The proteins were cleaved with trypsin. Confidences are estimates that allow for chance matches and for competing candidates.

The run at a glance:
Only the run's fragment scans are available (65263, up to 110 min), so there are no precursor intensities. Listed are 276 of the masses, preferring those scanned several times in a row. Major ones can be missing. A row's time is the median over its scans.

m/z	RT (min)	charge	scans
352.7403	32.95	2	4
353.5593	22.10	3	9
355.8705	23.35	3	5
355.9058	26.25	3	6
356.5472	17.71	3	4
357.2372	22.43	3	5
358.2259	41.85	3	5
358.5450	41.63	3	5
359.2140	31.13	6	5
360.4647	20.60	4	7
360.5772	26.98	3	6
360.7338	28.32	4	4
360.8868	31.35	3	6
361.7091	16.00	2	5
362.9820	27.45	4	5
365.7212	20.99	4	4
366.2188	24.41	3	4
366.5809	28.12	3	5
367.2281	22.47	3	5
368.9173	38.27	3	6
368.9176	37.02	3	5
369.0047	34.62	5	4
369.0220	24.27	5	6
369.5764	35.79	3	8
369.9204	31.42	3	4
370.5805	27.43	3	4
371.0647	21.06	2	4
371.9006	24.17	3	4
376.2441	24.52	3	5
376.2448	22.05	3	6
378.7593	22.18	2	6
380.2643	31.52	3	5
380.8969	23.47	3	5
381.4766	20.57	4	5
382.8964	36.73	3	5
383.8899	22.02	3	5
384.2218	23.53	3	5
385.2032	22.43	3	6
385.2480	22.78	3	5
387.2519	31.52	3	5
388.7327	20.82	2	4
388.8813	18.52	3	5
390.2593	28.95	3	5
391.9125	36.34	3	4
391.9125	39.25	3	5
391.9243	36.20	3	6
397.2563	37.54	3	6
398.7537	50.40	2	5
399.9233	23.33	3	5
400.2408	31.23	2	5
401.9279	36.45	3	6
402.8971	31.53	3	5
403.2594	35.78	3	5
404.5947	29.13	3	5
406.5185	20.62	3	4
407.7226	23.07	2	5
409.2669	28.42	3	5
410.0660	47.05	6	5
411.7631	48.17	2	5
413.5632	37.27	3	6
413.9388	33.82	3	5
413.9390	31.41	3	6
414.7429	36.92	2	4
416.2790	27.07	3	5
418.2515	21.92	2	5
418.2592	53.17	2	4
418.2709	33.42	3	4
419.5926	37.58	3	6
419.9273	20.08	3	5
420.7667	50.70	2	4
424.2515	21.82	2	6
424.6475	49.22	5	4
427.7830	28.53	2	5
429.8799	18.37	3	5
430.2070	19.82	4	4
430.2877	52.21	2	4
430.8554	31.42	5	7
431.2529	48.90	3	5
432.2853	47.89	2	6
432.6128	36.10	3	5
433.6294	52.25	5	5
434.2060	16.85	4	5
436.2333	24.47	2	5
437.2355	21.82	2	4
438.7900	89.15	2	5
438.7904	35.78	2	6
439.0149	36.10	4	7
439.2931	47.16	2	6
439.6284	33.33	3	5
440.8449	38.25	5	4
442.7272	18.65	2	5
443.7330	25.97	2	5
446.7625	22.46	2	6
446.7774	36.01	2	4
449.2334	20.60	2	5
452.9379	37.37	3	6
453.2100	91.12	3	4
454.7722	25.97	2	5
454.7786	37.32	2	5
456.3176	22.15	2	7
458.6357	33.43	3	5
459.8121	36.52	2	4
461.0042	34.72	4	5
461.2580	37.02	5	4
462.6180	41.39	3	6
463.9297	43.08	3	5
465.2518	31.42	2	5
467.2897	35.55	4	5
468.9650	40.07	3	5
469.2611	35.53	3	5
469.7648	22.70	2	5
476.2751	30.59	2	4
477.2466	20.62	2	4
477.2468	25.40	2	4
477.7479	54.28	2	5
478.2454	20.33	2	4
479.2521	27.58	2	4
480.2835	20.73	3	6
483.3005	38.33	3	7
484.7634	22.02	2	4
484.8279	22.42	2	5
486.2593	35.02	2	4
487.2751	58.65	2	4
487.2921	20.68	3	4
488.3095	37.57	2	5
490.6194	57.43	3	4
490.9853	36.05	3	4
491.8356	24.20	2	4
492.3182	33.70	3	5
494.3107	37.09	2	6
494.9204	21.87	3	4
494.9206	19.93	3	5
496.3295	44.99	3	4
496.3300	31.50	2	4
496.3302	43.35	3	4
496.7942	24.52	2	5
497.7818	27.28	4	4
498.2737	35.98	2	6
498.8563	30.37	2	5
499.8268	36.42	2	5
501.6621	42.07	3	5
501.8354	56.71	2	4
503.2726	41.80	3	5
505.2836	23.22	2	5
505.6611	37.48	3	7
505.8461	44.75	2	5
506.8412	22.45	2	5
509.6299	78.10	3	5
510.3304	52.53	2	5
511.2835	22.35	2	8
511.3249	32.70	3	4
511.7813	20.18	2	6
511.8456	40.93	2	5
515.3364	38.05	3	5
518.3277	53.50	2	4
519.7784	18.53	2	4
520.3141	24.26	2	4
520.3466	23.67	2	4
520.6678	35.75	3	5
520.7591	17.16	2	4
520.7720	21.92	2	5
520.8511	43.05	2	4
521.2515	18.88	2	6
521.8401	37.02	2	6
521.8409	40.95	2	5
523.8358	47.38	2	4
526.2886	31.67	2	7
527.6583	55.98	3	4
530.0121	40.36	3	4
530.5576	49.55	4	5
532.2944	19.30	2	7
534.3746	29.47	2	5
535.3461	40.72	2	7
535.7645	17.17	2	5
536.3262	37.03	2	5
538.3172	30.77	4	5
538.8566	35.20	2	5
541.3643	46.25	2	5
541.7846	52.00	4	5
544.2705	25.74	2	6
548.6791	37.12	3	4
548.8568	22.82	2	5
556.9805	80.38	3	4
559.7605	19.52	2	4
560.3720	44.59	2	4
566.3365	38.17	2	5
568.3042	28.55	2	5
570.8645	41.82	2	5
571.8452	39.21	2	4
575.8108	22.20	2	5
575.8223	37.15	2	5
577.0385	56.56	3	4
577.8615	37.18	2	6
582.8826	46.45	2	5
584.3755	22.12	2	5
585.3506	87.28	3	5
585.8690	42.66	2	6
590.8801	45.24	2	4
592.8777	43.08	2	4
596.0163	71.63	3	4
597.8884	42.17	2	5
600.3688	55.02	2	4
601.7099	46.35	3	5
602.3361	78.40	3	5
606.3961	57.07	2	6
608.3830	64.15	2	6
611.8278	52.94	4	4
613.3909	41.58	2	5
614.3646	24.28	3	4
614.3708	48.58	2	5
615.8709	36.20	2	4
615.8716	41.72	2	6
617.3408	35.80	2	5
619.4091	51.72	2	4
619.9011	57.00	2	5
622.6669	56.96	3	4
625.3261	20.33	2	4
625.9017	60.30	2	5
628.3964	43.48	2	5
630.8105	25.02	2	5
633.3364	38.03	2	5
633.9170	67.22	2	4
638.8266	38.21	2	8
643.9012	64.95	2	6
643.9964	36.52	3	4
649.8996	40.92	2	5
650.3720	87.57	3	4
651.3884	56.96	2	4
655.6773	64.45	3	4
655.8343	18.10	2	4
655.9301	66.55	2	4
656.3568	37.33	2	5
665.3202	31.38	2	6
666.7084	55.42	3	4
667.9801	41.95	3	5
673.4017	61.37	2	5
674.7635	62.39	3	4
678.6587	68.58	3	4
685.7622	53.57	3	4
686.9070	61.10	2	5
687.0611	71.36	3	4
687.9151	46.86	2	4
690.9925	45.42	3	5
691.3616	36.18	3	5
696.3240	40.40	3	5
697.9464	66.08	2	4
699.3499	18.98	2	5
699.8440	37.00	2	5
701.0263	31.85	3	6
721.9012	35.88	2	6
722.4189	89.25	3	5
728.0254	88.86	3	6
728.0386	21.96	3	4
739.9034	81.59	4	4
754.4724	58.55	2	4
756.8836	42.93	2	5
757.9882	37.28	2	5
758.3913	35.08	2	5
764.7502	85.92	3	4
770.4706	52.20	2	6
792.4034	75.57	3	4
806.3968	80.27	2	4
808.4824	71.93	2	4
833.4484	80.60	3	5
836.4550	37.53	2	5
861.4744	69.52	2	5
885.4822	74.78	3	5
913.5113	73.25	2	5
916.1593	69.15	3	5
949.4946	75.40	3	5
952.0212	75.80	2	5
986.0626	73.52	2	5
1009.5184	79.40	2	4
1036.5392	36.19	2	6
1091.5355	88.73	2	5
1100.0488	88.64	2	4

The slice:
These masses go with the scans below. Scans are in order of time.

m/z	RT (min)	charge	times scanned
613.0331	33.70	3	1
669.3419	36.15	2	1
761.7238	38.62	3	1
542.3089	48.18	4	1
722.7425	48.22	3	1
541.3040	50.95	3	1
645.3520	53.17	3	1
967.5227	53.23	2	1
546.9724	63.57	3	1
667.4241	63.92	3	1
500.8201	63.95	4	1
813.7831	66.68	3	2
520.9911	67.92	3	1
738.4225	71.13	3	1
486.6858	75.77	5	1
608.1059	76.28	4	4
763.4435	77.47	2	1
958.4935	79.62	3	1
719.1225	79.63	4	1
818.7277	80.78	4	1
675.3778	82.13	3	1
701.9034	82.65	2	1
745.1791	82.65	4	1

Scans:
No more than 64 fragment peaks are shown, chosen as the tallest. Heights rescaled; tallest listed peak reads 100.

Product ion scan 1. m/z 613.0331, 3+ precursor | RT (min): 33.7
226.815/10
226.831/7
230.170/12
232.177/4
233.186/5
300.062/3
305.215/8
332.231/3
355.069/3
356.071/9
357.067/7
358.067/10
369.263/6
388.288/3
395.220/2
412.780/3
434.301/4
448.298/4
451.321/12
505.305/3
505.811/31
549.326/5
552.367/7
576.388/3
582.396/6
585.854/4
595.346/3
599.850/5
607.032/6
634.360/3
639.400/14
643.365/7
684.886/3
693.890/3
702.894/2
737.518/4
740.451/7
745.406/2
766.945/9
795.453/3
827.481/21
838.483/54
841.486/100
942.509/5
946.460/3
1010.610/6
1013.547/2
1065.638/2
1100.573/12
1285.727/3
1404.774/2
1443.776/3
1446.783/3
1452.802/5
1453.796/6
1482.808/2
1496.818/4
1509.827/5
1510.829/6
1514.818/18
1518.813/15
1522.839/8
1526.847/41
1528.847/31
Likeliest peptide: [TMTpro]-K[TMTpro]SADSTSTK[TMTpro]
Probability: 0.99
Explained peaks:
| m/z | ion |
|---|---|
| 505.811 | b4++ |
| 827.481 | y5 |
| 639.400 | y3 |
| 451.321 | y1 |
| 1100.573 | y8 |
| 305.215 | tag ion |
| 552.367 | y2 |
| 643.365 | b7++ |
| 740.451 | y4 |
| 607.032 | parent-H2O+++ |
| 369.263 | b1++ |
| 1010.610 | b4 |
| 942.509 | y6 |
| 549.326 | b5++ |
| 599.850 | b6++ |
| 448.298 | b3++ |
| 737.518 | b1 |
| 412.780 | b2++ |
| 693.890 | b8++ |
| 684.886 | b8-H2O++ |
| 634.360 | b7-H2O++ |
| 1285.727 | b7 |
| 1013.547 | y7 |

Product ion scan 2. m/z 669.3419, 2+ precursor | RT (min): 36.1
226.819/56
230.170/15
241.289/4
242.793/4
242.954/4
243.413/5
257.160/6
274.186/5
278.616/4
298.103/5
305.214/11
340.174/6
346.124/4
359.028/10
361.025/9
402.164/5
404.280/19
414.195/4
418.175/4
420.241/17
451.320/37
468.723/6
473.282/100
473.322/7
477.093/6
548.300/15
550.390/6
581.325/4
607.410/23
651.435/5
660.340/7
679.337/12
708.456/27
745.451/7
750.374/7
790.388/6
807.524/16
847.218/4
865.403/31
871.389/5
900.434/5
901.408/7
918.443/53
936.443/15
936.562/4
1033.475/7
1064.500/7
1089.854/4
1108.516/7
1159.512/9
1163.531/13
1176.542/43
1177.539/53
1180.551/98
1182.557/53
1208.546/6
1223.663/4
Likeliest peptide: [TMTpro]-DQMADAQVR
Probability: 0.99
Explained peaks:
| m/z | ion |
|---|---|
| 473.282 | y4 |
| 918.443 | y8 |
| 865.403 | b5 |
| 420.241 | b1 |
| 936.443 | b6 |
| 548.300 | b2 |
| 679.337 | b3 |
| 305.214 | tag ion |
| 901.408 | y8-NH3 |
| 1064.500 | b7 |
| 750.374 | b4 |
| 660.340 | parent-H2O++ |
| 257.160 | y2-NH3 |
| 790.388 | y7 |
| 900.434 | y8-H2O |
| 274.186 | y2 |
| 414.195 | int. DAQV |

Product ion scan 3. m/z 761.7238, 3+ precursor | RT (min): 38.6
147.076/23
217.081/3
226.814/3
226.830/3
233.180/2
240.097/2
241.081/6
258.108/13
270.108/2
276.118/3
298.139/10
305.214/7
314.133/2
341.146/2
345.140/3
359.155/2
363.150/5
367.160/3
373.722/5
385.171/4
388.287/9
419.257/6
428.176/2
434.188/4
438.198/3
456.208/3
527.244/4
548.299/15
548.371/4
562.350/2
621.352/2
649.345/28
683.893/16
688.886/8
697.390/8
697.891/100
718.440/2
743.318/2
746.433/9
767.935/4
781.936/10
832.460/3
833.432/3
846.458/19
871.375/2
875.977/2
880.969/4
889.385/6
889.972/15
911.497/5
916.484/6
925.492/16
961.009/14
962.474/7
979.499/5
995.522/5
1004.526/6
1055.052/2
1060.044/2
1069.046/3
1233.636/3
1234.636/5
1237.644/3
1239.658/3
Likeliest peptide: [TMTpro]-NETPSEK[TMTpro]PAESAASEQ
Probability: 0.99
Explained peaks:
| m/z | ion |
|---|---|
| 697.891 | b7++ |
| 649.345 | b3 |
| 147.076 | y1 |
| 846.458 | b10++ |
| 925.492 | b12++ |
| 889.972 | b11++ |
| 548.299 | b2 |
| 961.009 | b13++ |
| 258.108 | y2-H2O |
| 298.139 | int. PAE |
| 781.936 | b9++ |
| 746.433 | int. PSEK[TMTpro] |
| 688.886 | b7-H2O++ |
| 305.214 | tag ion |
| 962.474 | b6 |
| 889.385 | y9 |
| 916.484 | b12-H2O++ |
| 1004.526 | b14++ |
| 419.257 | b1 |
| 363.150 | y3 |
| 995.522 | b14-H2O++ |
| 527.244 | int. PAESAA |
| 385.171 | int. PAES |
| 434.188 | y4 |
| 880.969 | b11-H2O++ |
| 276.118 | y2 |
| 456.208 | int. PAESA |
| 217.081 | int. SE |
| 1069.046 | b15++ |
| 833.432 | b5 |
| 345.140 | y3-H2O |
| 1060.044 | b15-H2O++ |
| 621.352 | a3 |
| 871.375 | y9-H2O |
| 359.155 | int. AESA |
| 314.133 | int. PSE |
| 562.350 | int. EK[TMTpro] |

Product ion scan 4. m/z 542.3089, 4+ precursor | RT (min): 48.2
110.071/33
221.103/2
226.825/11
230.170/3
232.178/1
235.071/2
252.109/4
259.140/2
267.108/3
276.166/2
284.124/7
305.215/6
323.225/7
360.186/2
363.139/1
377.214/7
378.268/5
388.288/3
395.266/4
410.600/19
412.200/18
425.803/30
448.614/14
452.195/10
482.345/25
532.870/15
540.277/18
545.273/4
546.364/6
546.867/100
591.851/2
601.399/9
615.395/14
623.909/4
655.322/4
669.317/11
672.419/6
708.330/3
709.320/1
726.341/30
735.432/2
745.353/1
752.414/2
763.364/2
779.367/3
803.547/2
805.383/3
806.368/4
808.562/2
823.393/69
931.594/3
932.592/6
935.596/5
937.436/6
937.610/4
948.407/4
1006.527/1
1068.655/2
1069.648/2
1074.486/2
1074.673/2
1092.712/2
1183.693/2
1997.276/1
Likeliest peptide: [TMTpro]-LK[TMTpro]LEHNPGEYTTR
Probability: 0.99
Explained peaks:
| m/z | ion |
|---|---|
| 546.867 | b4++ |
| 823.393 | y7 |
| 110.071 | H immonium |
| 425.803 | b2++ |
| 726.341 | y6 |
| 482.345 | b3++ |
| 410.600 | b5+++ |
| 412.200 | y7++ |
| 540.277 | y4 |
| 615.395 | b5++ |
| 448.614 | b6+++ |
| 669.317 | y5 |
| 284.124 | int. PGE |
| 377.214 | y3 |
| 672.419 | b6++ |
| 305.215 | tag ion |
| 937.436 | y8 |
| 252.109 | int. HN |
| 806.368 | y7-NH3 |
| 805.383 | y7-H2O |
| 267.108 | int. EH |
| 708.330 | y6-H2O |
| 360.186 | y3-NH3 |
| 259.140 | y2-NH3 |
| 1074.486 | y9 |
| 276.166 | y2 |
| 709.320 | y6-NH3 |

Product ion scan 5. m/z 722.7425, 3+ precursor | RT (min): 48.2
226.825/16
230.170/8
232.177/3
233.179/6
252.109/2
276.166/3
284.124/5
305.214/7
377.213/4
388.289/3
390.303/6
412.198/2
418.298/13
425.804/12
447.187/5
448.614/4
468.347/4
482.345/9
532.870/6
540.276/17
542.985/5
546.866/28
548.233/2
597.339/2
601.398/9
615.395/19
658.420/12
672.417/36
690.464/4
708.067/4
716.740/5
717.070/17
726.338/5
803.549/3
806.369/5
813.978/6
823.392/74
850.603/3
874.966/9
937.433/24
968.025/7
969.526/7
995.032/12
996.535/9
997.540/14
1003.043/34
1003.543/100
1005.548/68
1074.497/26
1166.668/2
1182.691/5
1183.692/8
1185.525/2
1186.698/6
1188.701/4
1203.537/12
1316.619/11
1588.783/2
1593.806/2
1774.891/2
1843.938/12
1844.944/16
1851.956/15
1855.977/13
Same neutral mass as scan 4, in a different charge state and at about the same time. Recurring here: that scan's y2, y3, y4, y6, y7, y7++, y8 and y9.
Likeliest peptide: [TMTpro]-LK[TMTpro]LEHNPGEYTTR
Probability: 0.99
Explained peaks:
| m/z | ion |
|---|---|
| 823.392 | y7 |
| 672.417 | b6++ |
| 546.866 | b4++ |
| 1074.497 | y9 |
| 937.433 | y8 |
| 615.395 | b5++ |
| 540.276 | y4 |
| 717.070 | parent-NH3+++ |
| 418.298 | b1 |
| 1203.537 | y10 |
| 425.804 | b2++ |
| 1316.619 | y11 |
| 482.345 | b3++ |
| 874.966 | y12++ |
| 305.214 | tag ion |
| 813.978 | b9++ |
| 390.303 | a1 |
| 726.338 | y6 |
| 806.369 | y7-NH3 |
| 284.124 | int. PGE |
| 447.187 | int. PGEY |
| 716.740 | parent-H2O+++ |
| 377.213 | y3 |
| 276.166 | y2 |
| 850.603 | b2 |
| 412.198 | y7++ |
| 1185.525 | y10-H2O |
| 548.233 | int. PGEYT |
| 252.109 | int. HN |

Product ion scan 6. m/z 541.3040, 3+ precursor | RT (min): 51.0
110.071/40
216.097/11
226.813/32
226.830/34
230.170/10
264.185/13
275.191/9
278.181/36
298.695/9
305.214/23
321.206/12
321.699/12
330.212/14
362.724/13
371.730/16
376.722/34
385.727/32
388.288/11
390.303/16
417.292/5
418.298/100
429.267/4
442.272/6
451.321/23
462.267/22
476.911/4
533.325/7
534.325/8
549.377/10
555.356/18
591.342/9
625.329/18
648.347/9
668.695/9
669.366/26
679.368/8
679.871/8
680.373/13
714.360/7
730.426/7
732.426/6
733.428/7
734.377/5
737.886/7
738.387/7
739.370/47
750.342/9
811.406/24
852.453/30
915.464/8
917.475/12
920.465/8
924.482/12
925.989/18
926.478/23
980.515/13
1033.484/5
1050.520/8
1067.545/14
Likeliest peptide: [TMTpro]-LHSQLNYSSLR
Probability: 0.99
Explained peaks:
| m/z | ion |
|---|---|
| 418.298 | b1 |
| 739.370 | y6 |
| 110.071 | H immonium |
| 278.181 | b2++ |
| 376.722 | b4-H2O++ |
| 385.727 | b4++ |
| 852.453 | y7 |
| 305.214 | tag ion |
| 462.267 | y4 |
| 555.356 | b2 |
| 625.329 | y5 |
| 390.303 | a1 |
| 1067.545 | y9 |
| 980.515 | y8 |
| 321.699 | b3++ |
| 216.097 | int. SQ |
| 1050.520 | y9-NH3 |
| 442.272 | b5++ |

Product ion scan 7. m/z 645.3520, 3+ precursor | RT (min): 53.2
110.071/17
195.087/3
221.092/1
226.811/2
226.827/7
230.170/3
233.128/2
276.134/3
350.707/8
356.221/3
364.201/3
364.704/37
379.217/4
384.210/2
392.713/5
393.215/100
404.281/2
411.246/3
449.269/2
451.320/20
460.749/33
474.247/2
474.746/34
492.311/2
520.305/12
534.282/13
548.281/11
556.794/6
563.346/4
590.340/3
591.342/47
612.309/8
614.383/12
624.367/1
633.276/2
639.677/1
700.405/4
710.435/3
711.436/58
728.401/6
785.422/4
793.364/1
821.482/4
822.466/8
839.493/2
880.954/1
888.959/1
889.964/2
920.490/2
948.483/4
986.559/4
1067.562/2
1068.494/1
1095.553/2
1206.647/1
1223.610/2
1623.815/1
Likeliest peptide: [TMTpro]-GSAAHGYFQPYK[TMTpro]
Probability: 0.99
Explained peaks:
| m/z | ion |
|---|---|
| 393.215 | b6++ |
| 711.436 | y3 |
| 591.342 | b4 |
| 364.704 | b5++ |
| 474.746 | b7++ |
| 451.320 | y1 |
| 110.071 | H immonium |
| 614.383 | y2 |
| 520.305 | b3 |
| 548.281 | b8++ |
| 822.466 | y4-NH3 |
| 612.309 | b9++ |
| 728.401 | b5 |
| 563.346 | a4 |
| 948.483 | b7 |
| 785.422 | b6 |
| 821.482 | y4-H2O |
| 986.559 | y5 |
| 700.405 | a5 |
| 356.221 | y3++ |
| 195.087 | int. HG |
| 276.134 | int. FQ |
| 384.210 | b6-H2O++ |
| 449.269 | b2 |
| 1095.553 | b8 |
| 1223.610 | b9 |
| 839.493 | y4 |
| 920.490 | a7 |
| 1067.562 | a8 |
| 492.311 | a3 |
| 1206.647 | y7 |
| 639.677 | parent-NH3+++ |
| 221.092 | int. GY |

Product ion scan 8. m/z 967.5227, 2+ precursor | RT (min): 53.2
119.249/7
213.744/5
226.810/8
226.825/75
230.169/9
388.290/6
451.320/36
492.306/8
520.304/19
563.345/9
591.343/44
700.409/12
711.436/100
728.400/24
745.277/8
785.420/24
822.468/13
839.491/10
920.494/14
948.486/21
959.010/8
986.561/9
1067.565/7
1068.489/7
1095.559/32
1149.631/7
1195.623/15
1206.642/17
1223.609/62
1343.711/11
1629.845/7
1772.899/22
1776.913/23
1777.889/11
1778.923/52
Same neutral mass as scan 7, at another charge and at about the same time. The peaks in common include scan 7's b7, b8, b9, y1, y3, y4, y5 and y7.
Likeliest peptide: [TMTpro]-GSAAHGYFQPYK[TMTpro]
Probability: 0.99
Explained peaks:
| m/z | ion |
|---|---|
| 711.436 | y3 |
| 1223.609 | b9 |
| 591.343 | b4 |
| 451.320 | y1 |
| 1095.559 | b8 |
| 728.400 | b5 |
| 785.420 | b6 |
| 948.486 | b7 |
| 520.304 | b3 |
| 1206.642 | y7 |
| 1195.623 | a9 |
| 920.494 | a7 |
| 822.468 | y4-NH3 |
| 700.409 | a5 |
| 1343.711 | y8 |
| 839.491 | y4 |
| 563.345 | a4 |
| 986.561 | y5 |
| 959.010 | parent-NH3++ |
| 492.306 | a3 |
| 1067.565 | a8 |
| 1149.631 | y6 |

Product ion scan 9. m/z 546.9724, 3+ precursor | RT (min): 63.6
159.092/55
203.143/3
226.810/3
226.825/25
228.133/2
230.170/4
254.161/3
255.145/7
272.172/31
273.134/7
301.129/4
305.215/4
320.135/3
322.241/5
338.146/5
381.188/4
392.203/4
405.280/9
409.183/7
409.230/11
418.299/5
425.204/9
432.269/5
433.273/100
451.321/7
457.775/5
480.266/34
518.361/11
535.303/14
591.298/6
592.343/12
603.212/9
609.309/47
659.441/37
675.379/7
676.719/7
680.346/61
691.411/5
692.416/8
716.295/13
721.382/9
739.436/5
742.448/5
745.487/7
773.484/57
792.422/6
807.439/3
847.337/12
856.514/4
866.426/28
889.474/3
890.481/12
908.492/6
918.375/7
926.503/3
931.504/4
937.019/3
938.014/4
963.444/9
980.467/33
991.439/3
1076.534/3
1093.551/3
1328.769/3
Likeliest peptide: [TMTpro]-QILNWAEAHPR
Probability: 0.99
Explained peaks:
| m/z | ion |
|---|---|
| 433.273 | b1 |
| 680.346 | y6 |
| 773.484 | b4 |
| 159.092 | W immonium |
| 609.309 | y5 |
| 659.441 | b3 |
| 480.266 | y4 |
| 980.467 | y8 |
| 272.172 | y2 |
| 866.426 | y7 |
| 409.230 | y3 |
| 518.361 | a2 |
| 963.444 | y8-NH3 |
| 405.280 | a1 |
| 425.204 | y7-NH3++ |
| 273.134 | int. NW-CO |
| 255.145 | y2-NH3 |
| 409.183 | int. AEAH |
| 745.487 | a4 |
| 591.298 | y5-H2O |
| 338.146 | int. EAH |
| 392.203 | y3-NH3 |
| 305.215 | tag ion |
| 301.129 | int. NW |
| 1076.534 | y9-NH3 |
| 1093.551 | y9 |
| 320.135 | int. EAH-H2O |
| 254.161 | y2-H2O |
| 228.133 | int. LN |

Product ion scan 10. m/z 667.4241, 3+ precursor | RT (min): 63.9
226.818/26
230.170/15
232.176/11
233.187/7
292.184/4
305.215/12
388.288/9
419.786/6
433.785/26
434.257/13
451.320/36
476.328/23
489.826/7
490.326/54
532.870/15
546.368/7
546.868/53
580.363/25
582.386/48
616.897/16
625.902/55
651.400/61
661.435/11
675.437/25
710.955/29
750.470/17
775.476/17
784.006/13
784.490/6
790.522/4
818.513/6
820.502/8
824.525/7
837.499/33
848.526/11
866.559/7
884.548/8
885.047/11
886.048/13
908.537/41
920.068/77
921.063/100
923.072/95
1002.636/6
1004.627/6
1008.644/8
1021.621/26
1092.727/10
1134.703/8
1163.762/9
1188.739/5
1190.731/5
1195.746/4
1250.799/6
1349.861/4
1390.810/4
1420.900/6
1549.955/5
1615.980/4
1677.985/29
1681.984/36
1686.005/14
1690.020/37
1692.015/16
Likeliest peptide: [TMTpro]-EK[TMTpro]IIASVAEK[TMTpro]
Probability: 0.99
Explained peaks:
| m/z | ion |
|---|---|
| 651.400 | y3 |
| 625.902 | b6++ |
| 490.326 | b3++ |
| 546.868 | b4++ |
| 582.386 | b5++ |
| 908.537 | y6 |
| 451.320 | y1 |
| 837.499 | y5 |
| 710.955 | b8++ |
| 433.785 | b2++ |
| 1021.621 | y7 |
| 675.437 | b7++ |
| 580.363 | y2 |
| 775.476 | b9++ |
| 750.470 | y4 |
| 616.897 | b6-H2O++ |
| 784.006 | y9++ |
| 434.257 | b1 |
| 305.215 | tag ion |
| 1092.727 | b4 |
| 1163.762 | b5 |
| 1134.703 | y8 |
| 866.559 | b2 |
| 1250.799 | b6 |
| 1420.900 | b8 |
| 1549.955 | b9 |
| 1349.861 | b7 |

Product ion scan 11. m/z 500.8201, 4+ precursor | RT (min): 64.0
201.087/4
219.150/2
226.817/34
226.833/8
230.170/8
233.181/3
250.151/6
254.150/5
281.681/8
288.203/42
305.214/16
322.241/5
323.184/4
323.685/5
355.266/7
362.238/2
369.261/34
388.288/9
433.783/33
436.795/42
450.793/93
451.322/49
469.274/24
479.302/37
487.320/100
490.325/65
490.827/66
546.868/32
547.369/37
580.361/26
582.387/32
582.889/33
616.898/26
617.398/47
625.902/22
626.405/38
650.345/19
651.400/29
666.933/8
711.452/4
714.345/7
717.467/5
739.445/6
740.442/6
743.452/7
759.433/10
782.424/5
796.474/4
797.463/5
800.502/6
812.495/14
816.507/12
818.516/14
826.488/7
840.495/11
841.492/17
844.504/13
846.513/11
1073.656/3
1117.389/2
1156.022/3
Same neutral mass as scan 10, in a different charge state and at about the same time. Shared peaks include scan 10's b2++, b3++, b4++, b5++, b6++, y1, y2 and y3.
Likeliest peptide: [TMTpro]-EK[TMTpro]IIASVAEK[TMTpro]
Probability: 0.99
Explained peaks:
| m/z | ion |
|---|---|
| 490.827 | b3++ iso1 |
| 490.325 | b3++ |
| 451.322 | y1 |
| 547.369 | b4++ iso1 |
| 433.783 | b2++ |
| 582.889 | b5++ iso1 |
| 546.868 | b4++ |
| 582.387 | b5++ |
| 651.400 | y3 |
| 616.898 | b6-H2O++ |
| 580.361 | y2 |
| 625.902 | b6++ |
| 305.214 | tag ion |
| 281.681 | y2-H2O++ |

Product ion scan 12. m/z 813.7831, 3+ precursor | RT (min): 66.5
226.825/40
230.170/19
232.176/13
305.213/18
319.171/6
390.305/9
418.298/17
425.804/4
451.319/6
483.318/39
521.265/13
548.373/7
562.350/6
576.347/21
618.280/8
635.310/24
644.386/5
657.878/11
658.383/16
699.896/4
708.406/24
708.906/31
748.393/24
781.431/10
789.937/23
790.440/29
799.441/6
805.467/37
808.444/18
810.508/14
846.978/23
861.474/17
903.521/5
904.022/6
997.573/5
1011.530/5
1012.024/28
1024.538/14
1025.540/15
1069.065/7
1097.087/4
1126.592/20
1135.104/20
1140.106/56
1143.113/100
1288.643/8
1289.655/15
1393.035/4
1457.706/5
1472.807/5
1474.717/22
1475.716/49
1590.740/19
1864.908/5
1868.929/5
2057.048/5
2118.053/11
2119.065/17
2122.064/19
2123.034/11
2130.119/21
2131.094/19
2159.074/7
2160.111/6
Likeliest peptide: [TMTpro]-IK[TMTpro]N[Deamidated]GEYTYIINTTSGR
Probability: 0.99
Explained peaks:
| m/z | ion |
|---|---|
| 483.318 | b3++ |
| 708.906 | b7++ iso1 |
| 790.440 | b8++ iso1 |
| 748.393 | y7 |
| 708.406 | b7++ |
| 635.310 | y6 |
| 789.937 | b8++ |
| 1474.717 | y13 |
| 576.347 | b5++ |
| 305.213 | tag ion |
| 418.298 | b1 |
| 861.474 | y8 |
| 658.383 | b6++ iso1 |
| 1025.540 | y9 iso1 |
| 1024.538 | y9 |
| 521.265 | y5 |
| 657.878 | b6++ |
| 781.431 | b8-NH3++ |
| 390.305 | a1 |
| 618.280 | y6-NH3 |
| 1288.643 | y11 |
| 319.171 | y3 |
| 1457.706 | y13-NH3 |
| 1011.530 | y15++ |
| 425.804 | b2++ |
| 699.896 | b7-NH3++ |

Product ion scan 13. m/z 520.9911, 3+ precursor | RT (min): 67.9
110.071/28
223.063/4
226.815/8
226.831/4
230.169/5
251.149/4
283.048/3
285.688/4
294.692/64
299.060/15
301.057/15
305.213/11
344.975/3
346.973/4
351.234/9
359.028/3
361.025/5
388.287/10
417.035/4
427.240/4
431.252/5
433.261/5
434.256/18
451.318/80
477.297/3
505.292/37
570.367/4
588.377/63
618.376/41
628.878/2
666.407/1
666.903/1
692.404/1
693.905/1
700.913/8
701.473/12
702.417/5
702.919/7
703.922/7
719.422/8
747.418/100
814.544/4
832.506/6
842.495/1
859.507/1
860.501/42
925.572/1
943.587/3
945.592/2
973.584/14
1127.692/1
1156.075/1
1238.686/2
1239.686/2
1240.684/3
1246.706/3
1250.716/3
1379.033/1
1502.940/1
Likeliest peptide: [TMTpro]-EALELLHK[TMTpro]
Probability: 0.99
Explained peaks:
| m/z | ion |
|---|---|
| 747.418 | b4 |
| 451.318 | y1 |
| 294.692 | y2++ |
| 588.377 | y2 |
| 860.501 | b5 |
| 618.376 | b3 |
| 505.292 | b2 |
| 110.071 | H immonium |
| 434.256 | b1 |
| 973.584 | b6 |
| 305.213 | tag ion |
| 351.234 | y3++ |
| 719.422 | a4 |
| 832.506 | a5 |
| 814.544 | y4 |
| 570.367 | y2-H2O |
| 251.149 | int. LH |
| 943.587 | y5 |
| 477.297 | a2 |
| 945.592 | a6 |
| 925.572 | y5-H2O |
| 842.495 | b5-H2O |

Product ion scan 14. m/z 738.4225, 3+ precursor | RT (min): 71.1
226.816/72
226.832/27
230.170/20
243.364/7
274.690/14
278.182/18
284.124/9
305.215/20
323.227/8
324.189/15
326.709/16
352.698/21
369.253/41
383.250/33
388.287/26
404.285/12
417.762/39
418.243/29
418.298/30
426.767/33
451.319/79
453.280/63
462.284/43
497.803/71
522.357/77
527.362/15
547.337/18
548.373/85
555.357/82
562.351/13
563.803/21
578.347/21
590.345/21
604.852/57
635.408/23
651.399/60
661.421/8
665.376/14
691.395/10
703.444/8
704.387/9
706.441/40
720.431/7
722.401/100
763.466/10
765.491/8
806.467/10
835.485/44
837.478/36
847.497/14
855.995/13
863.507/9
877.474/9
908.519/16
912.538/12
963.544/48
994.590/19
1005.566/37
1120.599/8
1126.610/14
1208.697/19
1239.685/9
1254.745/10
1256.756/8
Likeliest peptide: [TMTpro]-IHPLSAAVDPAWEAK[TMTpro]
Probability: 0.99
Explained peaks:
| m/z | ion |
|---|---|
| 555.357 | b2 |
| 451.319 | y1 |
| 522.357 | y2 |
| 497.803 | b7++ |
| 453.280 | b6-H2O++ |
| 651.399 | y3 |
| 604.852 | b9++ |
| 462.284 | b6++ |
| 417.762 | b5-H2O++ |
| 1005.566 | y6 |
| 837.478 | y4 |
| 383.250 | b4++ |
| 426.767 | b5++ |
| 418.298 | b1 |
| 305.215 | tag ion |
| 1208.697 | b9 |
| 994.590 | b7 |
| 278.182 | b2++ |
| 547.337 | b8++ |
| 908.519 | y5 |
| 326.709 | b3++ |
| 527.362 | a2 |
| 284.124 | int. DPA |
| 1120.599 | y7 |
| 765.491 | b4 |

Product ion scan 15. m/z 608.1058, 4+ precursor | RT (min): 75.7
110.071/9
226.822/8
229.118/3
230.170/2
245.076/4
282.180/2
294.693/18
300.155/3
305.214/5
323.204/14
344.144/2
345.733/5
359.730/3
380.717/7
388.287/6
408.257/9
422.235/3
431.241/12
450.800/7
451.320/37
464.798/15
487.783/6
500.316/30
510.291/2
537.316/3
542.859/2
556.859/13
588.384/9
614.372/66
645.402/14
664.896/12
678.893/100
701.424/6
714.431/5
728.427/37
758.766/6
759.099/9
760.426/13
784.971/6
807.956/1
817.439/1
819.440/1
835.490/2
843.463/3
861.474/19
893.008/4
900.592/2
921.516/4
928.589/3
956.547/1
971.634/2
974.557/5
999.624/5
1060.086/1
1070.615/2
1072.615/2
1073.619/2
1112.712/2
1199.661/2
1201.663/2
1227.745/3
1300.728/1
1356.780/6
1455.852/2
Likeliest peptide: [TMTpro]-RGSLPIALDEVITDGHK[TMTpro]
Probability: 0.99
Explained peaks:
| m/z | ion |
|---|---|
| 678.893 | b10++ |
| 614.372 | b9++ |
| 728.427 | b11++ |
| 451.320 | y1 |
| 500.316 | b7++ |
| 861.474 | y5 |
| 294.693 | y2++ |
| 464.798 | b6++ |
| 323.204 | y3++ |
| 645.402 | y3 |
| 760.426 | y4 |
| 556.859 | b8++ |
| 431.241 | y5++ |
| 408.257 | b5++ |
| 110.071 | H immonium |
| 588.384 | y2 |
| 380.717 | y4++ |
| 784.971 | b12++ |
| 701.424 | b4-NH3 |
| 487.783 | y6++ |
| 1356.780 | b10 |
| 305.214 | tag ion |
| 999.624 | b7 |
| 974.557 | y6 |
| 893.008 | b14++ |
| 245.076 | int. DE |
| 921.516 | b15++ |
| 359.730 | b4++ |
| 537.316 | y7++ |
| 928.589 | b6 |
| 422.235 | y5-H2O++ |
| 229.118 | int. LD |
| 843.463 | y5-H2O |
| 1227.745 | b9 |
| 300.155 | int. ALD |
| 344.144 | int. DEV |
| 1112.712 | b8 |
| 1073.619 | y7 |
| 900.592 | a6 |
| 835.490 | b13++ |
| 971.634 | a7 |
| 510.291 | int. PIALD |
| 282.180 | int. PIA |
| 1455.852 | b11 |
| 807.956 | y12++ |
| 956.547 | y15++ |

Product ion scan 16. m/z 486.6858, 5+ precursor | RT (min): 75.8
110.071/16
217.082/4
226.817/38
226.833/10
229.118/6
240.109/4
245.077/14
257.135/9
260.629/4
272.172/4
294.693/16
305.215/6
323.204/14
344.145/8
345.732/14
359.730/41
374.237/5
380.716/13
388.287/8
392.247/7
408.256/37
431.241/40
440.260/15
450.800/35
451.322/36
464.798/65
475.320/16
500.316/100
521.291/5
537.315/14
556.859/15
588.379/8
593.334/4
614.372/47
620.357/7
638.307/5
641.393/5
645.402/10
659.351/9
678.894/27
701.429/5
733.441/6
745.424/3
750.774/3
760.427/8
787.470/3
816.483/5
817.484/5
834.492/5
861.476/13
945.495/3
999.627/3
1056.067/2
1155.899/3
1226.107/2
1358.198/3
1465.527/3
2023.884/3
Same neutral mass as scan 15, at another charge and at about the same time. Shared peaks include scan 15's y2++, y3, y3++, y4, y4++, y5, y5++ and y7++.
Likeliest peptide: [TMTpro]-RGSLPIALDEVITDGHK[TMTpro]
Probability: 0.99
Explained peaks:
| m/z | ion |
|---|---|
| 500.316 | b7++ |
| 464.798 | b6++ |
| 614.372 | b9++ |
| 359.730 | b4++ |
| 431.241 | y5++ |
| 408.256 | b5++ |
| 451.322 | y1 |
| 678.894 | b10++ |
| 110.071 | H immonium |
| 294.693 | y2++ |
| 556.859 | b8++ |
| 245.077 | int. DE |
| 537.315 | y7++ |
| 323.204 | y3++ |
| 380.716 | y4++ |
| 861.476 | y5 |
| 645.402 | y3 |
| 659.351 | y9++ |
| 344.145 | int. DEV |
| 588.379 | y2 |
| 760.427 | y4 |
| 229.118 | int. LD |
| 305.215 | tag ion |
| 701.429 | b4-NH3 |
| 217.082 | int. TD |
| 999.627 | b7 |

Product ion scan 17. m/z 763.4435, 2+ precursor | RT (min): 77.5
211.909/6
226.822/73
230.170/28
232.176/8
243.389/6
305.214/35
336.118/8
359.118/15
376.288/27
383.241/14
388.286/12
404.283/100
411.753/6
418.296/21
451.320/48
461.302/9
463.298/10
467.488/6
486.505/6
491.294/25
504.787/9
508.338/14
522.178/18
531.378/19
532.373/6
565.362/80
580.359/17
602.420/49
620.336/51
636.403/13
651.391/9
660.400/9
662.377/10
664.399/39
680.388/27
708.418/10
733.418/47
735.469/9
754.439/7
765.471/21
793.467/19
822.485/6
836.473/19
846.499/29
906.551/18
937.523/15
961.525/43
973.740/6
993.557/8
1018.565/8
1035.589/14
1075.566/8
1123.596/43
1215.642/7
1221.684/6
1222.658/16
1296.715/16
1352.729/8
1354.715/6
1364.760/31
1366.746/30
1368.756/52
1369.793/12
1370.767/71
Likeliest peptide: [TMTpro]-WEILDGGK[TMTpro]
Probability: 0.99
Explained peaks:
| m/z | ion |
|---|---|
| 565.362 | y3 |
| 620.336 | b2 |
| 451.320 | y1 |
| 733.418 | b3 |
| 961.525 | b5 |
| 305.214 | tag ion |
| 846.499 | b4 |
| 680.388 | y4 |
| 491.294 | b1 |
| 793.467 | y5 |
| 906.551 | y6 |
| 1035.589 | y7 |
| 508.338 | y2 |
| 463.298 | a1 |
| 662.377 | y4-H2O |
| 1018.565 | b6 |
| 1075.566 | b7 |
| 754.439 | parent-H2O++ |

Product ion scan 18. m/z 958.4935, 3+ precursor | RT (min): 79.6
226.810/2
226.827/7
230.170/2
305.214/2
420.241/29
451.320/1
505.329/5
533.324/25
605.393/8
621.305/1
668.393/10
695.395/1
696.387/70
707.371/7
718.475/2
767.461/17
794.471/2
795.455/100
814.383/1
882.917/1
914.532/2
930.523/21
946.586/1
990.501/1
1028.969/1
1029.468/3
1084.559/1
Likeliest peptide: [TMTpro]-MGVDPWHNWEAHYEVLPGK[TMTpro]
Probability: 0.90
Explained peaks:
| m/z | ion |
|---|---|
| 605.393 | y3 |
| 707.371 | b4 |
| 1029.468 | b14++ iso1 |
| 718.475 | y4 |
| 305.214 | tag ion |
| 1028.969 | b14++ |
| 621.305 | b8++ |
| 814.383 | b11++ |
| 882.917 | b12++ |
| 451.320 | y1 |
| 990.501 | b6 |
| 946.586 | y6 |

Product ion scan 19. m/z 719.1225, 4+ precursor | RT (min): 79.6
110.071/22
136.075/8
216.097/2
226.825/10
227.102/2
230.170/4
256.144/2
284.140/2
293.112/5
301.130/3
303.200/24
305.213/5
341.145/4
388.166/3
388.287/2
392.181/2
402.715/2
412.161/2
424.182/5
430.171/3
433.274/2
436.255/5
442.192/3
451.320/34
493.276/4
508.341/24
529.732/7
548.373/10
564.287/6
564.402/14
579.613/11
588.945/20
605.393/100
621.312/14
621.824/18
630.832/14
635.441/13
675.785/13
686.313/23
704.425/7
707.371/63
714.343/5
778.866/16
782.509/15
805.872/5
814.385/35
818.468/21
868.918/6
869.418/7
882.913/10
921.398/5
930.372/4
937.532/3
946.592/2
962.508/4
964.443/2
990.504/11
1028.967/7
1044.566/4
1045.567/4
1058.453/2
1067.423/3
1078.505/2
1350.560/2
The same neutral mass as scan 18, at another charge and at about the same time. Shared peaks include scan 18's b6, b8++, b11++, b12++, b14++, y1, y3 and y6.
Likeliest peptide: [TMTpro]-MGVDPWHNWEAHYEVLPGK[TMTpro]
Probability: 0.99
Explained peaks:
| m/z | ion |
|---|---|
| 605.393 | y3 |
| 707.371 | b4 |
| 814.385 | b11++ |
| 451.320 | y1 |
| 508.341 | y2 |
| 303.200 | y3++ |
| 686.313 | b14+++ |
| 110.071 | H immonium |
| 588.945 | b12+++ |
| 778.866 | b10++ |
| 621.312 | b8++ |
| 990.504 | b6 |
| 882.913 | b12++ |
| 136.075 | Y immonium |
| 1028.967 | b14++ |
| 564.287 | b7++ |
| 714.343 | b9++ |
| 805.872 | b11-NH3++ |
| 436.255 | b1 |
| 293.112 | int. YE |
| 305.213 | tag ion |
| 493.276 | b2 |
| 962.508 | a6 |
| 301.130 | int. NW |
| 430.171 | int. NWE |
| 412.161 | int. NWE-H2O |
| 284.140 | int. PW |
| 964.443 | b13++ |
| 256.144 | int. PW-CO |
| 392.181 | int. YEV |
| 946.592 | y6 |
| 1078.505 | b15++ |

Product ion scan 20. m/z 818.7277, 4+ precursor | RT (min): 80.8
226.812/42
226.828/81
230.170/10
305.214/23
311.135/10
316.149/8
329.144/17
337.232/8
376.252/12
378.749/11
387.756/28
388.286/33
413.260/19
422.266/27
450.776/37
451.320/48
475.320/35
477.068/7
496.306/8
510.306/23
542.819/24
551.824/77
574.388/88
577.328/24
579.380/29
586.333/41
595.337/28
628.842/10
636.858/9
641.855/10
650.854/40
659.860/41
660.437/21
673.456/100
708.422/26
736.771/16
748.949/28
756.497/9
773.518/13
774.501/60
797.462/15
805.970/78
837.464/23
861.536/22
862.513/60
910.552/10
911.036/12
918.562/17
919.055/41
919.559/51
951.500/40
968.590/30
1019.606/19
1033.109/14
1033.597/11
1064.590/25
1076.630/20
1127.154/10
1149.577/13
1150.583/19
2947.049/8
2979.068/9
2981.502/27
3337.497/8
Likeliest peptide: [TMTpro]-AVVVTSGTTSEVLLNK[TMTpro]LNEEQK[TMTpro]
Probability: 0.99
Explained peaks:
| m/z | ion |
|---|---|
| 673.456 | b4 |
| 574.388 | b3 |
| 805.970 | y8++ |
| 862.513 | y9++ |
| 774.501 | b5 |
| 919.559 | y10++ iso1 |
| 451.320 | y1 |
| 919.055 | y10++ |
| 951.500 | y5 |
| 475.320 | b2 |
| 968.590 | y11++ |
| 579.380 | y2 |
| 748.949 | y7++ |
| 708.422 | y3 |
| 1064.590 | y6 |
| 837.464 | y4 |
| 305.214 | tag ion |
| 861.536 | b6 |
| 660.437 | int. LNK[TMTpro] |
| 1076.630 | y13++ |
| 1019.606 | b8 |
| 918.562 | b7 |
| 797.462 | y8-NH3++ |
| 1033.109 | y12++ |
| 773.518 | int. LLNK[TMTpro] |
| 376.252 | b1 |
| 1127.154 | y14++ |
| 756.497 | b5-H2O |
| 316.149 | int. SEV |

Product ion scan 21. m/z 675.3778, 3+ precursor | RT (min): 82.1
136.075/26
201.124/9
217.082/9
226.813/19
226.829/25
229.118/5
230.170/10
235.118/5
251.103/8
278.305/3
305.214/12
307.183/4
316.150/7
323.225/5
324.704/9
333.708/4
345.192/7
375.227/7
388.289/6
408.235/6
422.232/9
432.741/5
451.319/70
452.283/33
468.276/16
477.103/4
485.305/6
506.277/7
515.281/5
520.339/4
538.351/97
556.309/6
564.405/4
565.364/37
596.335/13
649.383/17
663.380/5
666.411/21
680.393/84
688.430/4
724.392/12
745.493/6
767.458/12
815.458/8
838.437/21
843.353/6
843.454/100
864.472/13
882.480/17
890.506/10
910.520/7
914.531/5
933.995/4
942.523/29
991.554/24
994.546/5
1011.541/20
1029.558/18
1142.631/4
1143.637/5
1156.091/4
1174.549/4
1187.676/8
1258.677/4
Likeliest peptide: [TMTpro]-FLN[Deamidated]YVSLDTQSK[TMTpro]
Probability: 0.99
Explained peaks:
| m/z | ion |
|---|---|
| 843.454 | b4 |
| 538.351 | y2 |
| 680.393 | b3 |
| 451.319 | y1 |
| 565.364 | b2 |
| 452.283 | b1 |
| 942.523 | b5 |
| 136.075 | Y immonium |
| 666.411 | y3 |
| 1011.541 | b6-H2O |
| 1029.558 | b6 |
| 882.480 | y5 |
| 649.383 | y3-NH3 |
| 864.472 | y5-H2O |
| 305.214 | tag ion |
| 767.458 | y4 |
| 324.704 | y3-H2O++ |
| 217.082 | int. DT |
| 201.124 | int. SL |
| 815.458 | a4 |
| 316.150 | int. SLD |
| 375.227 | y4-H2O++ |
| 914.531 | a5 |
| 229.118 | int. LN[Deamidated] |
| 1143.637 | b7 iso1 |
| 432.741 | y5-H2O++ |
| 333.708 | y3++ |
| 1142.631 | b7 |
| 520.339 | y2-H2O |

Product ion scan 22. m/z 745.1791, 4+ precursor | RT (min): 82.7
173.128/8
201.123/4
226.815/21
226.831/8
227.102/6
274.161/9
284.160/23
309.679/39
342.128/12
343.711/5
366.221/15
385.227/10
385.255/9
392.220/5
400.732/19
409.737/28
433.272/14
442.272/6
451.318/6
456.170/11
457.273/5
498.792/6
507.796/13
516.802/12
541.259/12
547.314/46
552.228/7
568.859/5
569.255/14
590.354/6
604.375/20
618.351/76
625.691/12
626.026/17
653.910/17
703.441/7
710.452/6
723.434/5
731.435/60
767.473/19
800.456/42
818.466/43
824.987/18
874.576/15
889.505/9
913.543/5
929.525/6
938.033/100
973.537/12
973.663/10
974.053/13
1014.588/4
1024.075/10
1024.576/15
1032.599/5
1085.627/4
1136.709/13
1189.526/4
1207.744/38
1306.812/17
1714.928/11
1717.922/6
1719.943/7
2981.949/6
Likeliest peptide: [TMTpro]-QNALSITAPEDNLVAYVGK[TMTpro]PIR
Probability: 0.99
Explained peaks:
| m/z | ion |
|---|---|
| 938.033 | y14++ |
| 618.351 | b3 |
| 731.435 | b4 |
| 547.314 | b2 |
| 818.466 | b5 |
| 800.456 | b5-H2O |
| 1207.744 | y8 |
| 604.375 | y8++ |
| 767.473 | y11++ |
| 824.987 | y12++ |
| 653.910 | y9++ |
| 626.026 | y14+++ iso1 |
| 1306.812 | y9 |
| 874.576 | y5 |
| 1024.576 | y16++ iso1 |
| 569.255 | int. PEDNL |
| 433.272 | b1 |
| 1136.709 | y7 |
| 342.128 | int. PED |
| 625.691 | y14+++ |
| 456.170 | int. PEDN |
| 1024.075 | y16++ |
| 385.255 | y3 |
| 889.505 | y13++ |
| 173.128 | int. LS-CO |
| 703.441 | a4 |
| 590.354 | a3 |
| 929.525 | y14-NH3++ |
| 227.102 | int. PE |
| 710.452 | y10++ |
| 1032.599 | b7 |
| 913.543 | b6-H2O |
| 568.859 | y7++ |
| 201.123 | int. LS |
| 1014.588 | b7-H2O |
| 1085.627 | b8-H2O |

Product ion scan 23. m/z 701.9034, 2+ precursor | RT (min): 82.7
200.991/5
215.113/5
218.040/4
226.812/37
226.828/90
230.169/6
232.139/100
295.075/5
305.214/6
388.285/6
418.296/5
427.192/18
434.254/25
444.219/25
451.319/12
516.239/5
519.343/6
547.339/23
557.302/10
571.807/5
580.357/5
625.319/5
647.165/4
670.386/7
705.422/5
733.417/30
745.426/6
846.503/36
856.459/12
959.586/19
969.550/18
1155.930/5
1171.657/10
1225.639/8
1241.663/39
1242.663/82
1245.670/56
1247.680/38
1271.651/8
Likeliest peptide: [TMTpro]-ELWLIPDGR
Probability: 0.99
Explained peaks:
| m/z | ion |
|---|---|
| 232.139 | y2 |
| 846.503 | b4 |
| 733.417 | b3 |
| 444.219 | y4 |
| 434.254 | b1 |
| 547.339 | b2 |
| 959.586 | b5 |
| 969.550 | y8 |
| 427.192 | y4-NH3 |
| 856.459 | y7 |
| 557.302 | y5 |
| 1171.657 | b7 |
| 670.386 | y6 |
| 519.343 | a2 |
| 305.214 | tag ion |
| 215.113 | y2-NH3 |
| 705.422 | a3 |

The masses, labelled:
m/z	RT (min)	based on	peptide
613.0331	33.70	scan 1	[TMTpro]-K[TMTpro]SADSTSTK[TMTpro]
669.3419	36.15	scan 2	[TMTpro]-DQMADAQVR
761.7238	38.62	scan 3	[TMTpro]-NETPSEK[TMTpro]PAESAASEQ
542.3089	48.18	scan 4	[TMTpro]-LK[TMTpro]LEHNPGEYTTR
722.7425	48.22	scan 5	[TMTpro]-LK[TMTpro]LEHNPGEYTTR
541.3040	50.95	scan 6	[TMTpro]-LHSQLNYSSLR
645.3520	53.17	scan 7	[TMTpro]-GSAAHGYFQPYK[TMTpro]
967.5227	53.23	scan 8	[TMTpro]-GSAAHGYFQPYK[TMTpro]
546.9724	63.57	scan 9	[TMTpro]-QILNWAEAHPR
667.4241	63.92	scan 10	[TMTpro]-EK[TMTpro]IIASVAEK[TMTpro]
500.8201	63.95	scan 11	[TMTpro]-EK[TMTpro]IIASVAEK[TMTpro]
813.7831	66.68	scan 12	[TMTpro]-IK[TMTpro]N[Deamidated]GEYTYIINTTSGR
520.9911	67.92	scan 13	[TMTpro]-EALELLHK[TMTpro]
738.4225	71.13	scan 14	[TMTpro]-IHPLSAAVDPAWEAK[TMTpro]
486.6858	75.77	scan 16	[TMTpro]-RGSLPIALDEVITDGHK[TMTpro]
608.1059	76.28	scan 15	[TMTpro]-RGSLPIALDEVITDGHK[TMTpro]
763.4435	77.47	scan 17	[TMTpro]-WEILDGGK[TMTpro]
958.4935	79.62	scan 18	[TMTpro]-MGVDPWHNWEAHYEVLPGK[TMTpro]
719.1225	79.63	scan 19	[TMTpro]-MGVDPWHNWEAHYEVLPGK[TMTpro]
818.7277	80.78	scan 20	[TMTpro]-AVVVTSGTTSEVLLNK[TMTpro]LNEEQK[TMTpro]
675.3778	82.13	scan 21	[TMTpro]-FLN[Deamidated]YVSLDTQSK[TMTpro]
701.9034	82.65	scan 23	[TMTpro]-ELWLIPDGR
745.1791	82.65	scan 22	[TMTpro]-QNALSITAPEDNLVAYVGK[TMTpro]PIR